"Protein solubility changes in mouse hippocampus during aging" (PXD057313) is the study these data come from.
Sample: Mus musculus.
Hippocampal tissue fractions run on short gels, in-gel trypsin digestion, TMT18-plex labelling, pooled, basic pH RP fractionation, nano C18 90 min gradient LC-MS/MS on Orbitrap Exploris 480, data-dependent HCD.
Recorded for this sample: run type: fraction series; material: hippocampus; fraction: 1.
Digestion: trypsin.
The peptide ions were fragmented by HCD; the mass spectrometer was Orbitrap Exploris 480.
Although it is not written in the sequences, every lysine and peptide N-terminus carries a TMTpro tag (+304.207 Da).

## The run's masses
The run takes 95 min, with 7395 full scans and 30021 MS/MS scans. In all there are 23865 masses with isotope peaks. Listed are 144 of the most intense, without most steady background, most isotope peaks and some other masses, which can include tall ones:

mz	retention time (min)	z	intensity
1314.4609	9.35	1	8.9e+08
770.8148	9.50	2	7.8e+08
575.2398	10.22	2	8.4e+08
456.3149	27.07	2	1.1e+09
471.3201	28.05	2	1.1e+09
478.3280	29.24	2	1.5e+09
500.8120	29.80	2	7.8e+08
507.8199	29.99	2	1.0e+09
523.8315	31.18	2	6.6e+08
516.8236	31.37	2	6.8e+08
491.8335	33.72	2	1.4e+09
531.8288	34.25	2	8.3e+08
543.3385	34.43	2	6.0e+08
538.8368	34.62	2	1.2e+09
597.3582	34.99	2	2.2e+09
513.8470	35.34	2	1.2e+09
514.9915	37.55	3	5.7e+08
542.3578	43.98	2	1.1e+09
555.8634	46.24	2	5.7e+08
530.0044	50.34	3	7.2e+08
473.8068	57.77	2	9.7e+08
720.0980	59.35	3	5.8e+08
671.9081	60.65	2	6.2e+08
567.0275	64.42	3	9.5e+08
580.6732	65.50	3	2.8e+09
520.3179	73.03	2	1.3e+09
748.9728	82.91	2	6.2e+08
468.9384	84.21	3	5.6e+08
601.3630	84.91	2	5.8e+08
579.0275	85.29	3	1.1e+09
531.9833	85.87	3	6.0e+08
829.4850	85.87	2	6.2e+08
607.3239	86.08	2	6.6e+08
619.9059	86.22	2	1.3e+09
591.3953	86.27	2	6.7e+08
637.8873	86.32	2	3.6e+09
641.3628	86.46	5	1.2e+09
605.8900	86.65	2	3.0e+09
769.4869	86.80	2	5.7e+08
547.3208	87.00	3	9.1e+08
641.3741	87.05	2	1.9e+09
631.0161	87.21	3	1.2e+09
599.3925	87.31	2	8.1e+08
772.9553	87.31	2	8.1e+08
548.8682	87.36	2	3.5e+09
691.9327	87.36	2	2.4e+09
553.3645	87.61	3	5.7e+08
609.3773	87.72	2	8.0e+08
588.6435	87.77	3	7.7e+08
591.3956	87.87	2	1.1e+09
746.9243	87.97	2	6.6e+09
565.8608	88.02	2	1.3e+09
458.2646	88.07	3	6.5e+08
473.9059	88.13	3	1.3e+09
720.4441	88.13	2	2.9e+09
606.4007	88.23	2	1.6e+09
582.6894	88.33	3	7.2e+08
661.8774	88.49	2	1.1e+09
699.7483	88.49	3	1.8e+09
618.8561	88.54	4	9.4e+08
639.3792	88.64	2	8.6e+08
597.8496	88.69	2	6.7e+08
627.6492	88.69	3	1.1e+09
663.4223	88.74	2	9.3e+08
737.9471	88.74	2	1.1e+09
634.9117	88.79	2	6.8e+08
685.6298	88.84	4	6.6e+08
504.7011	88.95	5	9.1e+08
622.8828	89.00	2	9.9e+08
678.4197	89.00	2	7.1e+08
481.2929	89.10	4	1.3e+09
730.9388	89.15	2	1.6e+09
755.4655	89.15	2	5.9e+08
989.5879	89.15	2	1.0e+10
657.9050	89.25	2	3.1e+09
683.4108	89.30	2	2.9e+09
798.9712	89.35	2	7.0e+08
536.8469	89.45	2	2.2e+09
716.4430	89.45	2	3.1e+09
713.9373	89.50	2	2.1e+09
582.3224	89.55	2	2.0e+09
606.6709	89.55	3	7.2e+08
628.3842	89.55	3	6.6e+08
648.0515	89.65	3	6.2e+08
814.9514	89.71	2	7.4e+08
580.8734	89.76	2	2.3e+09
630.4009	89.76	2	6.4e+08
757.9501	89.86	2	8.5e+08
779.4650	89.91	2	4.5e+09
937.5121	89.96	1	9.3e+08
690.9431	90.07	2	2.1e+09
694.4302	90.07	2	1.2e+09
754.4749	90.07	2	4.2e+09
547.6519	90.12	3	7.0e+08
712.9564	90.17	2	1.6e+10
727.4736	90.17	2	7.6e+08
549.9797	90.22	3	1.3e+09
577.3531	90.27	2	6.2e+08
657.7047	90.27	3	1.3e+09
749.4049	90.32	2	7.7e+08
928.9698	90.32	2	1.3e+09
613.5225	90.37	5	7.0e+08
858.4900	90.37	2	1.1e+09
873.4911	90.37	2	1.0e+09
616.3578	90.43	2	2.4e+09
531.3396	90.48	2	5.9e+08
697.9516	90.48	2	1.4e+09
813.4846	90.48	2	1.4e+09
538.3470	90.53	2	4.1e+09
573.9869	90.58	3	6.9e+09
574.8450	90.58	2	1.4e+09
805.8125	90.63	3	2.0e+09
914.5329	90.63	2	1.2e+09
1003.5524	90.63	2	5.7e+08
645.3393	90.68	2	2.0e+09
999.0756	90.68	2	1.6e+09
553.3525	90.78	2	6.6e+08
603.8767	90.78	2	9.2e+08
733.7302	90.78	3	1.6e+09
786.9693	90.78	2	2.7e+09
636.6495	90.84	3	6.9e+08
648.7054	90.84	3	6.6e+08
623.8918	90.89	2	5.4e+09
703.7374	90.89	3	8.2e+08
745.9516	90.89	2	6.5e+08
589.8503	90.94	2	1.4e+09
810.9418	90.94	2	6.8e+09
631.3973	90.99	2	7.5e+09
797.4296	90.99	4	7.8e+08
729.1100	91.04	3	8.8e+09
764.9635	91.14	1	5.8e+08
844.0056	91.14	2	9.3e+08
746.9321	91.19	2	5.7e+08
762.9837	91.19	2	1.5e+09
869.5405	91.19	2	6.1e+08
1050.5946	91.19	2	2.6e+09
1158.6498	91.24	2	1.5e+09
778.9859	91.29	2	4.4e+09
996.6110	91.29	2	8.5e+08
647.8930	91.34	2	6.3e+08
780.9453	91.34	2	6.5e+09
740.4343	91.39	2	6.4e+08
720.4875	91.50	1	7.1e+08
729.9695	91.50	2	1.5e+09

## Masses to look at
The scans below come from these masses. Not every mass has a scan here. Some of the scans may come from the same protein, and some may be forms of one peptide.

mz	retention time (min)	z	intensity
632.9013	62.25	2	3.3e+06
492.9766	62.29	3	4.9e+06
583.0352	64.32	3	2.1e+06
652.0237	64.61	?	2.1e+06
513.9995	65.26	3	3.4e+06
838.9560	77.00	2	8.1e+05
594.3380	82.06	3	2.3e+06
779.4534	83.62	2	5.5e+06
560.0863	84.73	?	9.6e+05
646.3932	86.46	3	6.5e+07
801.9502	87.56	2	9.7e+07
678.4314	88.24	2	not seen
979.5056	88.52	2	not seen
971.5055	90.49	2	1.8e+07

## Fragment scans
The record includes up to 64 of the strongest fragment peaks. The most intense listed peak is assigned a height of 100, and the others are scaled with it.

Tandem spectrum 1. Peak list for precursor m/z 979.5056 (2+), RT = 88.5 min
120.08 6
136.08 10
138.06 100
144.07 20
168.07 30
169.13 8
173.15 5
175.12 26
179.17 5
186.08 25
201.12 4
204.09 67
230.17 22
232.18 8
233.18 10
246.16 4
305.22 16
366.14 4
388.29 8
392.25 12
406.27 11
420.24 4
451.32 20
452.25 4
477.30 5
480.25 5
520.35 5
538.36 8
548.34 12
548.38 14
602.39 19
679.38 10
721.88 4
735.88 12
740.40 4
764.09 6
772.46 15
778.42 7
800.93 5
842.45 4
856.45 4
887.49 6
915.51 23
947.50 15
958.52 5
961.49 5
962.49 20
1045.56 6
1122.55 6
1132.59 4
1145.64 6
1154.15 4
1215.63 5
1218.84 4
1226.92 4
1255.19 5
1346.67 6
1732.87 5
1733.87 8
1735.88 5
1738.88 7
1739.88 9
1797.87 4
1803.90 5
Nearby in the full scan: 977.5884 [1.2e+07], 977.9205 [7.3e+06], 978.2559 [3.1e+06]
Hits:
* TAAMM(+15.99)SSADSFSK: very strong
Protein: Syntaxin-binding protein 5 (Stxbp5, Q8K400)
Assigned peaks:
- 120.08: Imm-F
- 305.22: tag ion
- 406.27: b1+
- 451.32: y1+
- 477.30: b2+
- 520.35: a3+
- 538.36: y2+
- 548.34: b3+
- 679.38: b4+
- 772.46: y4+
- 887.49: y5+
- 947.50: parent-CH4SO++
- 958.52: y6+
- 1045.56: y7+
- 1122.55: b9-CH4SO+
- 1132.59: y8+
- 1215.63: y9-CH4SO+
- 1346.67: y10-CH4SO+

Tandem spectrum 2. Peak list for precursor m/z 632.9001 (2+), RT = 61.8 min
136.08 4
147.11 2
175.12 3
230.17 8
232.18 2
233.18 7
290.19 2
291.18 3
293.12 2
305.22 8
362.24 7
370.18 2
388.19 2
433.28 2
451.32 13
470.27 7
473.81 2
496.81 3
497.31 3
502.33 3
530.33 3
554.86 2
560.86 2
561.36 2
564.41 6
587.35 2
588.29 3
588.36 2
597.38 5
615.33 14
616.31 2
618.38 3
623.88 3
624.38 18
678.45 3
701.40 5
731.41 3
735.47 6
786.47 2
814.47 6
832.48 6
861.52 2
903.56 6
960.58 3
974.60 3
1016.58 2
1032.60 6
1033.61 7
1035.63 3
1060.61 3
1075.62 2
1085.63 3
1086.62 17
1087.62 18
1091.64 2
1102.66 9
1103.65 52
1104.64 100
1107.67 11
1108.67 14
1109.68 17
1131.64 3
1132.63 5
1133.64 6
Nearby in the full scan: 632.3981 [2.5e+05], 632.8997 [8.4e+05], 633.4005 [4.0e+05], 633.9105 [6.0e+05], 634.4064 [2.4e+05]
Hits:
* GPAGNLK: very strong
Protein: Ubiquitin carboxyl-terminal hydrolase 47 (Usp47, Q8BY87)
Assigned peaks:
- 305.22: tag ion
- 362.24: b1+
- 451.32: y1+
- 502.33: a3+
- 530.33: b3+
- 564.41: y2+
- 587.35: b4+
- 624.38: parent-NH3++
- 678.45: y3+
- 701.40: b5+
- 735.47: y4+
- 814.47: b6+
- 903.56: y6+

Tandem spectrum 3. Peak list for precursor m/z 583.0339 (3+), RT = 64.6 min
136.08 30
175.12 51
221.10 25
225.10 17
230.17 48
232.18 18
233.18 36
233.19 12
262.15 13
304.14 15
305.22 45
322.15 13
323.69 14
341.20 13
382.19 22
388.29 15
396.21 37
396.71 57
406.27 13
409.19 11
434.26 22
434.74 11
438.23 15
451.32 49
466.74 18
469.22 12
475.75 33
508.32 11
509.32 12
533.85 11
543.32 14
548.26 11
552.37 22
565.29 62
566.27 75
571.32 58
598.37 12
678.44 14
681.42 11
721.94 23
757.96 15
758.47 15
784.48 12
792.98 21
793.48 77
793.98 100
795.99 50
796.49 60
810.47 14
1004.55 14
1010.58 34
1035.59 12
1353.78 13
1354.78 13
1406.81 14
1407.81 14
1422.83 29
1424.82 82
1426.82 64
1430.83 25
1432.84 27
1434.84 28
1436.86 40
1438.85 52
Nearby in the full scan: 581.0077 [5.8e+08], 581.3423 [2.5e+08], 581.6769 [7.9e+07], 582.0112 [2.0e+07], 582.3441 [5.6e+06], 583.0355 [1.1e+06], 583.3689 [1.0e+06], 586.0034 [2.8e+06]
Hits:
* KSLEETK: strong
Protein: Dystonin (Dst, Q91ZU6)
Assigned peaks:
- 305.22: tag ion
- 451.32: y1+
- 533.85: b4++
- 552.37: y2+
- 598.37: b5++
- 681.42: y3+
- 810.47: y4+
- 1010.58: y6+

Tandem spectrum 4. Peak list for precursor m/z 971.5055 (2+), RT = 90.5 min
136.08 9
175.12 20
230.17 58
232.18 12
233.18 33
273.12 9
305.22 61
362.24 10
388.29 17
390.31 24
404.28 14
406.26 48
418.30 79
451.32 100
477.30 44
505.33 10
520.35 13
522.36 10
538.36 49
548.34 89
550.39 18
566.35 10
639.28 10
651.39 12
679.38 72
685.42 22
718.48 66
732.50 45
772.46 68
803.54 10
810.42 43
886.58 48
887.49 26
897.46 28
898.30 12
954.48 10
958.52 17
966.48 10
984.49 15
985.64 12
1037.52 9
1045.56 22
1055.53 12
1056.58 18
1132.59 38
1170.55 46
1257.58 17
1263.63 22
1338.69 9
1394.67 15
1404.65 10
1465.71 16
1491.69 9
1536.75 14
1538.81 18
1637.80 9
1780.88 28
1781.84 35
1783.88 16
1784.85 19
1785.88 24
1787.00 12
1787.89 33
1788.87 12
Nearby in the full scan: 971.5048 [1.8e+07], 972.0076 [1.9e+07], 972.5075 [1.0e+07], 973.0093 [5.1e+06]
Compared with scan 1, this peptide measures about 16.00 Da lighter. Recurring here: that scan's b4+, y1+, y2+, y4+, y5+, y6+, y7+ and y8+.
Hits:
* TAAMMSSADSFSK: very strong
Protein: Syntaxin-binding protein 5 (Stxbp5, Q8K400)
Assigned peaks:
- 305.22: tag ion
- 406.26: b1+
- 451.32: y1+
- 477.30: b2+
- 520.35: a3+
- 538.36: y2+
- 548.34: b3+
- 651.39: a4+
- 679.38: b4+
- 685.42: y3+
- 772.46: y4+
- 810.42: b5+
- 887.49: y5+
- 897.46: b6+
- 958.52: y6+
- 966.48: b7-H2O+
- 984.49: b7+
- 1037.52: b8-H2O+
- 1045.56: y7+
- 1055.53: b8+
- 1132.59: y8+
- 1170.55: b9+
- 1257.58: b10+
- 1263.63: y9+
- 1394.67: y10+
- 1404.65: b11+
- 1465.71: y11+
- 1491.69: b12+
- 1536.75: y12+

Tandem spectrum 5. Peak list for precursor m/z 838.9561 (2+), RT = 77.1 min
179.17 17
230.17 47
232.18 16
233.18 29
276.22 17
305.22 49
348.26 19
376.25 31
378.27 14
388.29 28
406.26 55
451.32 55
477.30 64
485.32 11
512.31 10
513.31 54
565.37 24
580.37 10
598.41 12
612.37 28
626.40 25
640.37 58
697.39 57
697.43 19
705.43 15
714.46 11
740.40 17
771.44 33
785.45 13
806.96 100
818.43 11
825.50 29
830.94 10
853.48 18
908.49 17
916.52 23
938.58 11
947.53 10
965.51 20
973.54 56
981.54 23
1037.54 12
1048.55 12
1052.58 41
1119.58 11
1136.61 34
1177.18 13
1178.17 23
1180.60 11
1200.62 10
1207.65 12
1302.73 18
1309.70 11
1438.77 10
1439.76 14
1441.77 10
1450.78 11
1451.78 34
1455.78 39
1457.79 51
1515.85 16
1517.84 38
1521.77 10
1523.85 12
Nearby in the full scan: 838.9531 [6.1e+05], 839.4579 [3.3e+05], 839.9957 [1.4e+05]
Hits:
* TAYGPNGM(+15.99)NK: very strong
Protein: T-complex protein 1 subunit theta (Cct8, P42932)
Assigned peaks:
- 305.22: tag ion
- 378.27: a1+
- 406.26: b1+
- 451.32: y1+
- 477.30: b2+
- 565.37: y2+
- 612.37: a3+
- 640.37: b3+
- 697.39: b4+
- 705.43: y4-CH4SO+
- 806.96: parent-CH4SO++
- 908.49: b6+
- 916.52: y6-CH4SO+
- 965.51: b7+
- 973.54: y7-CH4SO+
- 1037.54: y7+
- 1048.55: b8-CH4SO+
- 1136.61: y8-CH4SO+
- 1200.62: y8+
- 1207.65: y9-CH4SO+

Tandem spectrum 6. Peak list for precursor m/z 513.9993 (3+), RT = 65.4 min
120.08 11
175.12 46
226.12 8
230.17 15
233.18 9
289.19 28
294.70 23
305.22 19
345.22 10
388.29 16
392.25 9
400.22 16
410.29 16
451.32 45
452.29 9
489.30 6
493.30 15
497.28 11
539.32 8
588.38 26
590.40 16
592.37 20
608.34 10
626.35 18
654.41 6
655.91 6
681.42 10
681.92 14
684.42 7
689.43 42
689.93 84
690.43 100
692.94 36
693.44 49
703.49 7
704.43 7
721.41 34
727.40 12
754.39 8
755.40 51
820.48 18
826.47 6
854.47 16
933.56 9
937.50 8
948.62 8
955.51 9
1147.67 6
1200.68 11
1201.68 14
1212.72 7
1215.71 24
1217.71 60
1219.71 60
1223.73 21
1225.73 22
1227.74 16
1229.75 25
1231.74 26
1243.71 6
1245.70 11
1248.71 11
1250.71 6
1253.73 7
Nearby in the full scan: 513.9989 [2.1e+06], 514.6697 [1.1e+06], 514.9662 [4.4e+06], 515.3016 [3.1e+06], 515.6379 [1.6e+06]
Hits:
* STVEVIKR: very strong
Protein: Dystonin (Dst, Q91ZU6)
Assigned peaks:
- 175.12: y1+
- 305.22: tag ion
- 392.25: b1+
- 410.29: y4++
- 493.30: b2+
- 590.40: y2-NH3+
- 592.37: b3+
- 703.49: y3-NH3+
- 721.41: b4+
- 820.48: b5+
- 933.56: b6+
- 948.62: y5+
Likely co-fragmented peptide: FSSEVTHK (3+, m/z 514.97): y1+ 451.32, b2+ 539.32, y2+ 588.38, b3+ 626.35, y3+ 689.43, b4+ 755.40, b5+ 854.47, b6+ 955.51

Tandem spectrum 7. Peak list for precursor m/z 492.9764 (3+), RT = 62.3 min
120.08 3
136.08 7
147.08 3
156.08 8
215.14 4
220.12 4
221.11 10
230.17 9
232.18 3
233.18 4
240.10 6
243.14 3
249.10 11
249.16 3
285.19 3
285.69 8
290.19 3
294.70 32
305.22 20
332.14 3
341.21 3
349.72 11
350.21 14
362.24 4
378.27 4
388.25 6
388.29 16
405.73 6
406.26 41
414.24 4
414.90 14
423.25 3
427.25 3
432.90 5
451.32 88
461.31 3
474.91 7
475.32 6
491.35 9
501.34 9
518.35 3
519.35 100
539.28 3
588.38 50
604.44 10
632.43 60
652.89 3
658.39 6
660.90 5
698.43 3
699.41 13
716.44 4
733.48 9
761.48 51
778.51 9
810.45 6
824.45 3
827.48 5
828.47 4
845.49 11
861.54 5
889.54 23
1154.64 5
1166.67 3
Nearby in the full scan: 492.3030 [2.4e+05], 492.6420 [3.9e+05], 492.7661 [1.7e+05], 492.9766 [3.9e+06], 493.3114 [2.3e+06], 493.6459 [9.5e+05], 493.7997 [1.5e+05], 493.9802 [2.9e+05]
Hits:
* TLIEQHK: very strong
Protein: Dystonin (Dst, Q91ZU6)
Assigned peaks:
- 215.14: int IE-CO
- 243.14: int IE
- 294.70: y2++
- 305.22: tag ion
- 350.21: y3-NH3++
- 378.27: a1+
- 406.26: b1+
- 414.24: y4-H2O++
- 423.25: y4++
- 451.32: y1+
- 491.35: a2+
- 501.34: b2-H2O+
- 519.35: b2+
- 588.38: y2+
- 604.44: a3+
- 632.43: b3+
- 698.43: y3-H2O+
- 699.41: y3-NH3+
- 716.44: y3+
- 733.48: a4+
- 761.48: b4+
- 827.48: y4-H2O+
- 828.47: y4-NH3+
- 845.49: y4+
- 861.54: a5+
- 889.54: b5+

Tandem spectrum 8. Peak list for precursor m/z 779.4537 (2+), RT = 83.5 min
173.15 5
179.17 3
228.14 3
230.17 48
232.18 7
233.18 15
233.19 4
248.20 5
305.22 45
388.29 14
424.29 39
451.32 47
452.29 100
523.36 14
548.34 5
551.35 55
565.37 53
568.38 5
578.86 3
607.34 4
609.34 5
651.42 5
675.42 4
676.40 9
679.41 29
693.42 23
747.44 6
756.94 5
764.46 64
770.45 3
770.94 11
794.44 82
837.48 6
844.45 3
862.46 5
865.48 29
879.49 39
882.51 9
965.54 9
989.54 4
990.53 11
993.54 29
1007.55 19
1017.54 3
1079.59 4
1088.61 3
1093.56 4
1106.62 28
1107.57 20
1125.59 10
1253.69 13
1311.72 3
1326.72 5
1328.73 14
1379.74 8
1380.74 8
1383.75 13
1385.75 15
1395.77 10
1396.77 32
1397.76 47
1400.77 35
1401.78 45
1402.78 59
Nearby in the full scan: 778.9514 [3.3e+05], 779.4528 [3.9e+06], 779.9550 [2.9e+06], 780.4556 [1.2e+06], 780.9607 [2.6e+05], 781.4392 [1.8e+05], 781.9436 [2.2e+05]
Hits:
* FVQDAQNK: very strong
Protein: Phosphatidylinositide phosphatase SAC2 (Inpp5f, Q8CDA1)
Assigned peaks:
- 228.14: int VQ
- 305.22: tag ion
- 424.29: a1+
- 451.32: y1+
- 452.29: b1+
- 523.36: a2+
- 548.34: y2-NH3+
- 551.35: b2+
- 565.37: y2+
- 651.42: a3+
- 675.42: y3-H2O+
- 676.40: y3-NH3+
- 679.41: b3+
- 693.42: y3+
- 747.44: y4-NH3+
- 764.46: y4+
- 770.45: parent-H2O++
- 770.94: parent-NH3++
- 794.44: b4+
- 837.48: a5+
- 862.46: y5-NH3+
- 865.48: b5+
- 879.49: y5+
- 965.54: a6+
- 989.54: y6-H2O+
- 990.53: y6-NH3+
- 993.54: b6+
- 1007.55: y6+
- 1079.59: a7+
- 1088.61: y7-H2O+
- 1106.62: y7+
- 1107.57: b7+

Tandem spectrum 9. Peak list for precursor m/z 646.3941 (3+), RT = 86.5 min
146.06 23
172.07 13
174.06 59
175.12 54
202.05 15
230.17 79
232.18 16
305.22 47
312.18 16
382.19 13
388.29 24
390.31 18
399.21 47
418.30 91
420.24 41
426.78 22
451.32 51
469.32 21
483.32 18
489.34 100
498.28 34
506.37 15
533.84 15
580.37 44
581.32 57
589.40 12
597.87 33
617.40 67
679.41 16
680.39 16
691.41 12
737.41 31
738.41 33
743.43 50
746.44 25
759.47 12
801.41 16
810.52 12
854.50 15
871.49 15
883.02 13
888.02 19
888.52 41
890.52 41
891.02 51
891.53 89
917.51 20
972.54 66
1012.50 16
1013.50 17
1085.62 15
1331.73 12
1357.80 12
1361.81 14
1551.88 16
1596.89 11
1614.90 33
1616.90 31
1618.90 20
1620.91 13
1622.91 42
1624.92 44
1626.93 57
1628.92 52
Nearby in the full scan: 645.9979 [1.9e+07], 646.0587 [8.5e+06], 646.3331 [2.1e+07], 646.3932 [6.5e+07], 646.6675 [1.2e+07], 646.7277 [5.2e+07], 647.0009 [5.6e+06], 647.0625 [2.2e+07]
Hits:
* DKITQYEK: very strong
Protein: Eukaryotic translation initiation factor 3 subunit J-A (Eif3j1, Q3UGC7) (or a close relative)
Assigned peaks:
- 305.22: tag ion
- 420.24: b1+
- 426.78: b2++
- 451.32: y1+
- 483.32: b3++
- 533.84: b4++
- 580.37: y2+
- 597.87: b5++
- 679.41: b6++
- 743.43: y3+
- 759.47: y7++
- 871.49: y4+
- 972.54: y5+
- 1085.62: y6+
- 1357.80: b6+

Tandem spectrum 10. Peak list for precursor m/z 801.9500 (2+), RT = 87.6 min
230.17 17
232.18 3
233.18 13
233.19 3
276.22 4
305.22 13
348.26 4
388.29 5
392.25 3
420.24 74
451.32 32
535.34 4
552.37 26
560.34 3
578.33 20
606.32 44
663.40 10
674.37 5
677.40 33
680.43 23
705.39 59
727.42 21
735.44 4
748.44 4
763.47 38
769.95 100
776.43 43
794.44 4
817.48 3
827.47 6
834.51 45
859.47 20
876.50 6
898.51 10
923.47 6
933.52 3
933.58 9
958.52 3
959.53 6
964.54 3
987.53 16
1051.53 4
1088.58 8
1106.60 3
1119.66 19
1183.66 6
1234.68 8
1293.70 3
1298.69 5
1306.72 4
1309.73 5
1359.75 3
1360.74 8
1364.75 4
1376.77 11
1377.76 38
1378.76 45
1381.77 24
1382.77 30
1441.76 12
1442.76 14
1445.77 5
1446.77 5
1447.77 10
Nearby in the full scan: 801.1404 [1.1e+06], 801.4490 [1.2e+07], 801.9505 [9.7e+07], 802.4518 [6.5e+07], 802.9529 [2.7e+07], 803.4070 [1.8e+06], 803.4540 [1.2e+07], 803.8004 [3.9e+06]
Hits:
* DWVAM(+15.99)QTK: very strong
Protein: Cytochrome c oxidase subunit 4 isoform 1, mitochondrial (Cox4i1, P19783)
Assigned peaks:
- 305.22: tag ion
- 392.25: a1+
- 420.24: b1+
- 451.32: y1+
- 535.34: y2-NH3+
- 552.37: y2+
- 578.33: a2+
- 606.32: b2+
- 663.40: y3-NH3+
- 677.40: a3+
- 680.43: y3+
- 705.39: b3+
- 748.44: a4+
- 763.47: y4-CH4SO+
- 769.95: parent-CH4SO++
- 776.43: b4+
- 827.47: y4+
- 834.51: y5-CH4SO+
- 859.47: b5-CH4SO+
- 898.51: y5+
- 923.47: b5+
- 933.58: y6-CH4SO+
- 987.53: b6-CH4SO+
- 1051.53: b6+
- 1088.58: b7-CH4SO+
- 1119.66: y7-CH4SO+
- 1183.66: y7+

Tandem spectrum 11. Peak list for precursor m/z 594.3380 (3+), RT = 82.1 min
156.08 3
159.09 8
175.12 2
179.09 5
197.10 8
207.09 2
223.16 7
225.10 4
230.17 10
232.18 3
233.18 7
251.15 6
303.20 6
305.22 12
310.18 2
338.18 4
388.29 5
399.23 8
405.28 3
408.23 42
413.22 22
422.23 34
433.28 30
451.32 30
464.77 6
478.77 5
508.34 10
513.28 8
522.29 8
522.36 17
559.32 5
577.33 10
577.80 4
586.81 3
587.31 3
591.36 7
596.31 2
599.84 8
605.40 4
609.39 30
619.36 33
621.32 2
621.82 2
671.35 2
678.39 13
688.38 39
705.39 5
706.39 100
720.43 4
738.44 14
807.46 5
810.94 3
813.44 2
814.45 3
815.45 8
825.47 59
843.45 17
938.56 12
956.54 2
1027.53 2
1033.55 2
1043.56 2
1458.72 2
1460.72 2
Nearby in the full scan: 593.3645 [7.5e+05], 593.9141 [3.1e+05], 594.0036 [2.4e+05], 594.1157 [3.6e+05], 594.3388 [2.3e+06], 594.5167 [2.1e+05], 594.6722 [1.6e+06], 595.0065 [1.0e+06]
Hits:
* QWSHISESAK: very strong
Protein: Peripheral plasma membrane protein CASK (Cask, O70589)
Assigned peaks:
- 159.09: Imm-W
- 197.10: int SH-CO
- 207.09: int SH-H2O
- 223.16: int HI-CO
- 225.10: int SH
- 251.15: int HI
- 305.22: tag ion
- 338.18: int SHI
- 405.28: a1+
- 413.22: b4-H2O++
- 422.23: b4++
- 433.28: b1+
- 451.32: y1+
- 478.77: b5++
- 513.28: b6-H2O++
- 522.29: b6++
- 522.36: y2+
- 577.80: b7-H2O++
- 586.81: b7++
- 587.31: b7++ iso1
- 591.36: a2+
- 609.39: y3+
- 619.36: b2+
- 621.32: b8-H2O++
- 621.82: b8-H2O++ iso1
- 678.39: a3+
- 688.38: b3-H2O+
- 706.39: b3+
- 720.43: y4-H2O+
- 738.44: y4+
- 807.46: y5-H2O+
- 815.45: a4+
- 825.47: y5+
- 843.45: b4+
- 938.56: y6+
- 956.54: b5+
- 1043.56: b6+

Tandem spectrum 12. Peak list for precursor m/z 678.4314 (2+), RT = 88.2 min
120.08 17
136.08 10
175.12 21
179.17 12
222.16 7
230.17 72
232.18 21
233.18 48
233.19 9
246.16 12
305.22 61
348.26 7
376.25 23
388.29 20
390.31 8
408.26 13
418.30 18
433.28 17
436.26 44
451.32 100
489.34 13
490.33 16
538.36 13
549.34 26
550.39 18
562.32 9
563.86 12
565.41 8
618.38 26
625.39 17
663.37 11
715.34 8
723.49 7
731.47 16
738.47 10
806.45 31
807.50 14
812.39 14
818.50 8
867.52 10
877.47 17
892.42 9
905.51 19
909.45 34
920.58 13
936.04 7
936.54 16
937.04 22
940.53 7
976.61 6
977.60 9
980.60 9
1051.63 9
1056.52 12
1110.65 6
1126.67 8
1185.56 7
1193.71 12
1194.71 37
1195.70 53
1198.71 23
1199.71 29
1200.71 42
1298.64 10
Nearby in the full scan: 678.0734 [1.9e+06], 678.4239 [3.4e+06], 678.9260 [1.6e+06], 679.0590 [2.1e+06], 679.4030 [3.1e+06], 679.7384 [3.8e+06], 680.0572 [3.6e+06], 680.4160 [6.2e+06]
Hits:
* AIELSSK: moderate
* ALELSSK: very weak
Leucine and isoleucine cannot be told apart here.
Protein: Syntaxin-binding protein 5 (Stxbp5, Q8K400)
Assigned peaks under the best match:
- 305.22: tag ion
- 348.26: a1+
- 376.25: b1+
- 451.32: y1+
- 489.34: b2+
- 538.36: y2+
- 618.38: b3+
- 625.39: y3+
- 731.47: b4+
- 738.47: y4+
- 818.50: b5+
- 867.52: y5+
- 980.60: y6+
Likely co-fragmented peptide: KIEFPPPNEEAR (3+, m/z 679.06): y1+ 175.12, y2+ 246.16, y6+ 715.34, y7+ 812.39, y8+ 909.45, y9+ 1056.52, y10+ 1185.56, y11+ 1298.64

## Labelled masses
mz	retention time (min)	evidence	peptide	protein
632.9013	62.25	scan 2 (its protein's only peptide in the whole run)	GPAGNLK	Usp47 (rests on one peptide)
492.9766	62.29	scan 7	TLIEQHK	Dst
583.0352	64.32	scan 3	KSLEETK	Dst
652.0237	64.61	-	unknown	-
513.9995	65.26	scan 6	STVEVIKR	Dst
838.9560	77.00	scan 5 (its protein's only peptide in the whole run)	TAYGPNGM(+15.99)NK	Cct8 (rests on one peptide)
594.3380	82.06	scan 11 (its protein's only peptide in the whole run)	QWSHISESAK	Cask (rests on one peptide)
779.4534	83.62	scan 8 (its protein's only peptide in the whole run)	FVQDAQNK	Inpp5f (rests on one peptide)
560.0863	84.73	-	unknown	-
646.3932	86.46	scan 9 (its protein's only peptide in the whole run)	DKITQYEK	Eif3j1 (or a close relative) (rests on one peptide)
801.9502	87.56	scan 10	DWVAM(+15.99)QTK	Cox4i1
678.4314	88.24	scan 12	AIELSSK (I or L uncertain)	Stxbp5
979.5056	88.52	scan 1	TAAMM(+15.99)SSADSFSK	Stxbp5
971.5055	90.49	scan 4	TAAMMSSADSFSK	Stxbp5

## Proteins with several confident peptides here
- Scans 1, 4 and 12: 2 peptides of Syntaxin-binding protein 5 (Stxbp5, Q8K400). These scans cover residues 187-193 and 1123-1135 of its 1152 residues.
- Scans 3, 6 and 7: 3 peptides of Dystonin (Dst, Q91ZU6). These scans cover residues 4340-4346, 5378-5385 and 6782-6788 of its 7393 residues.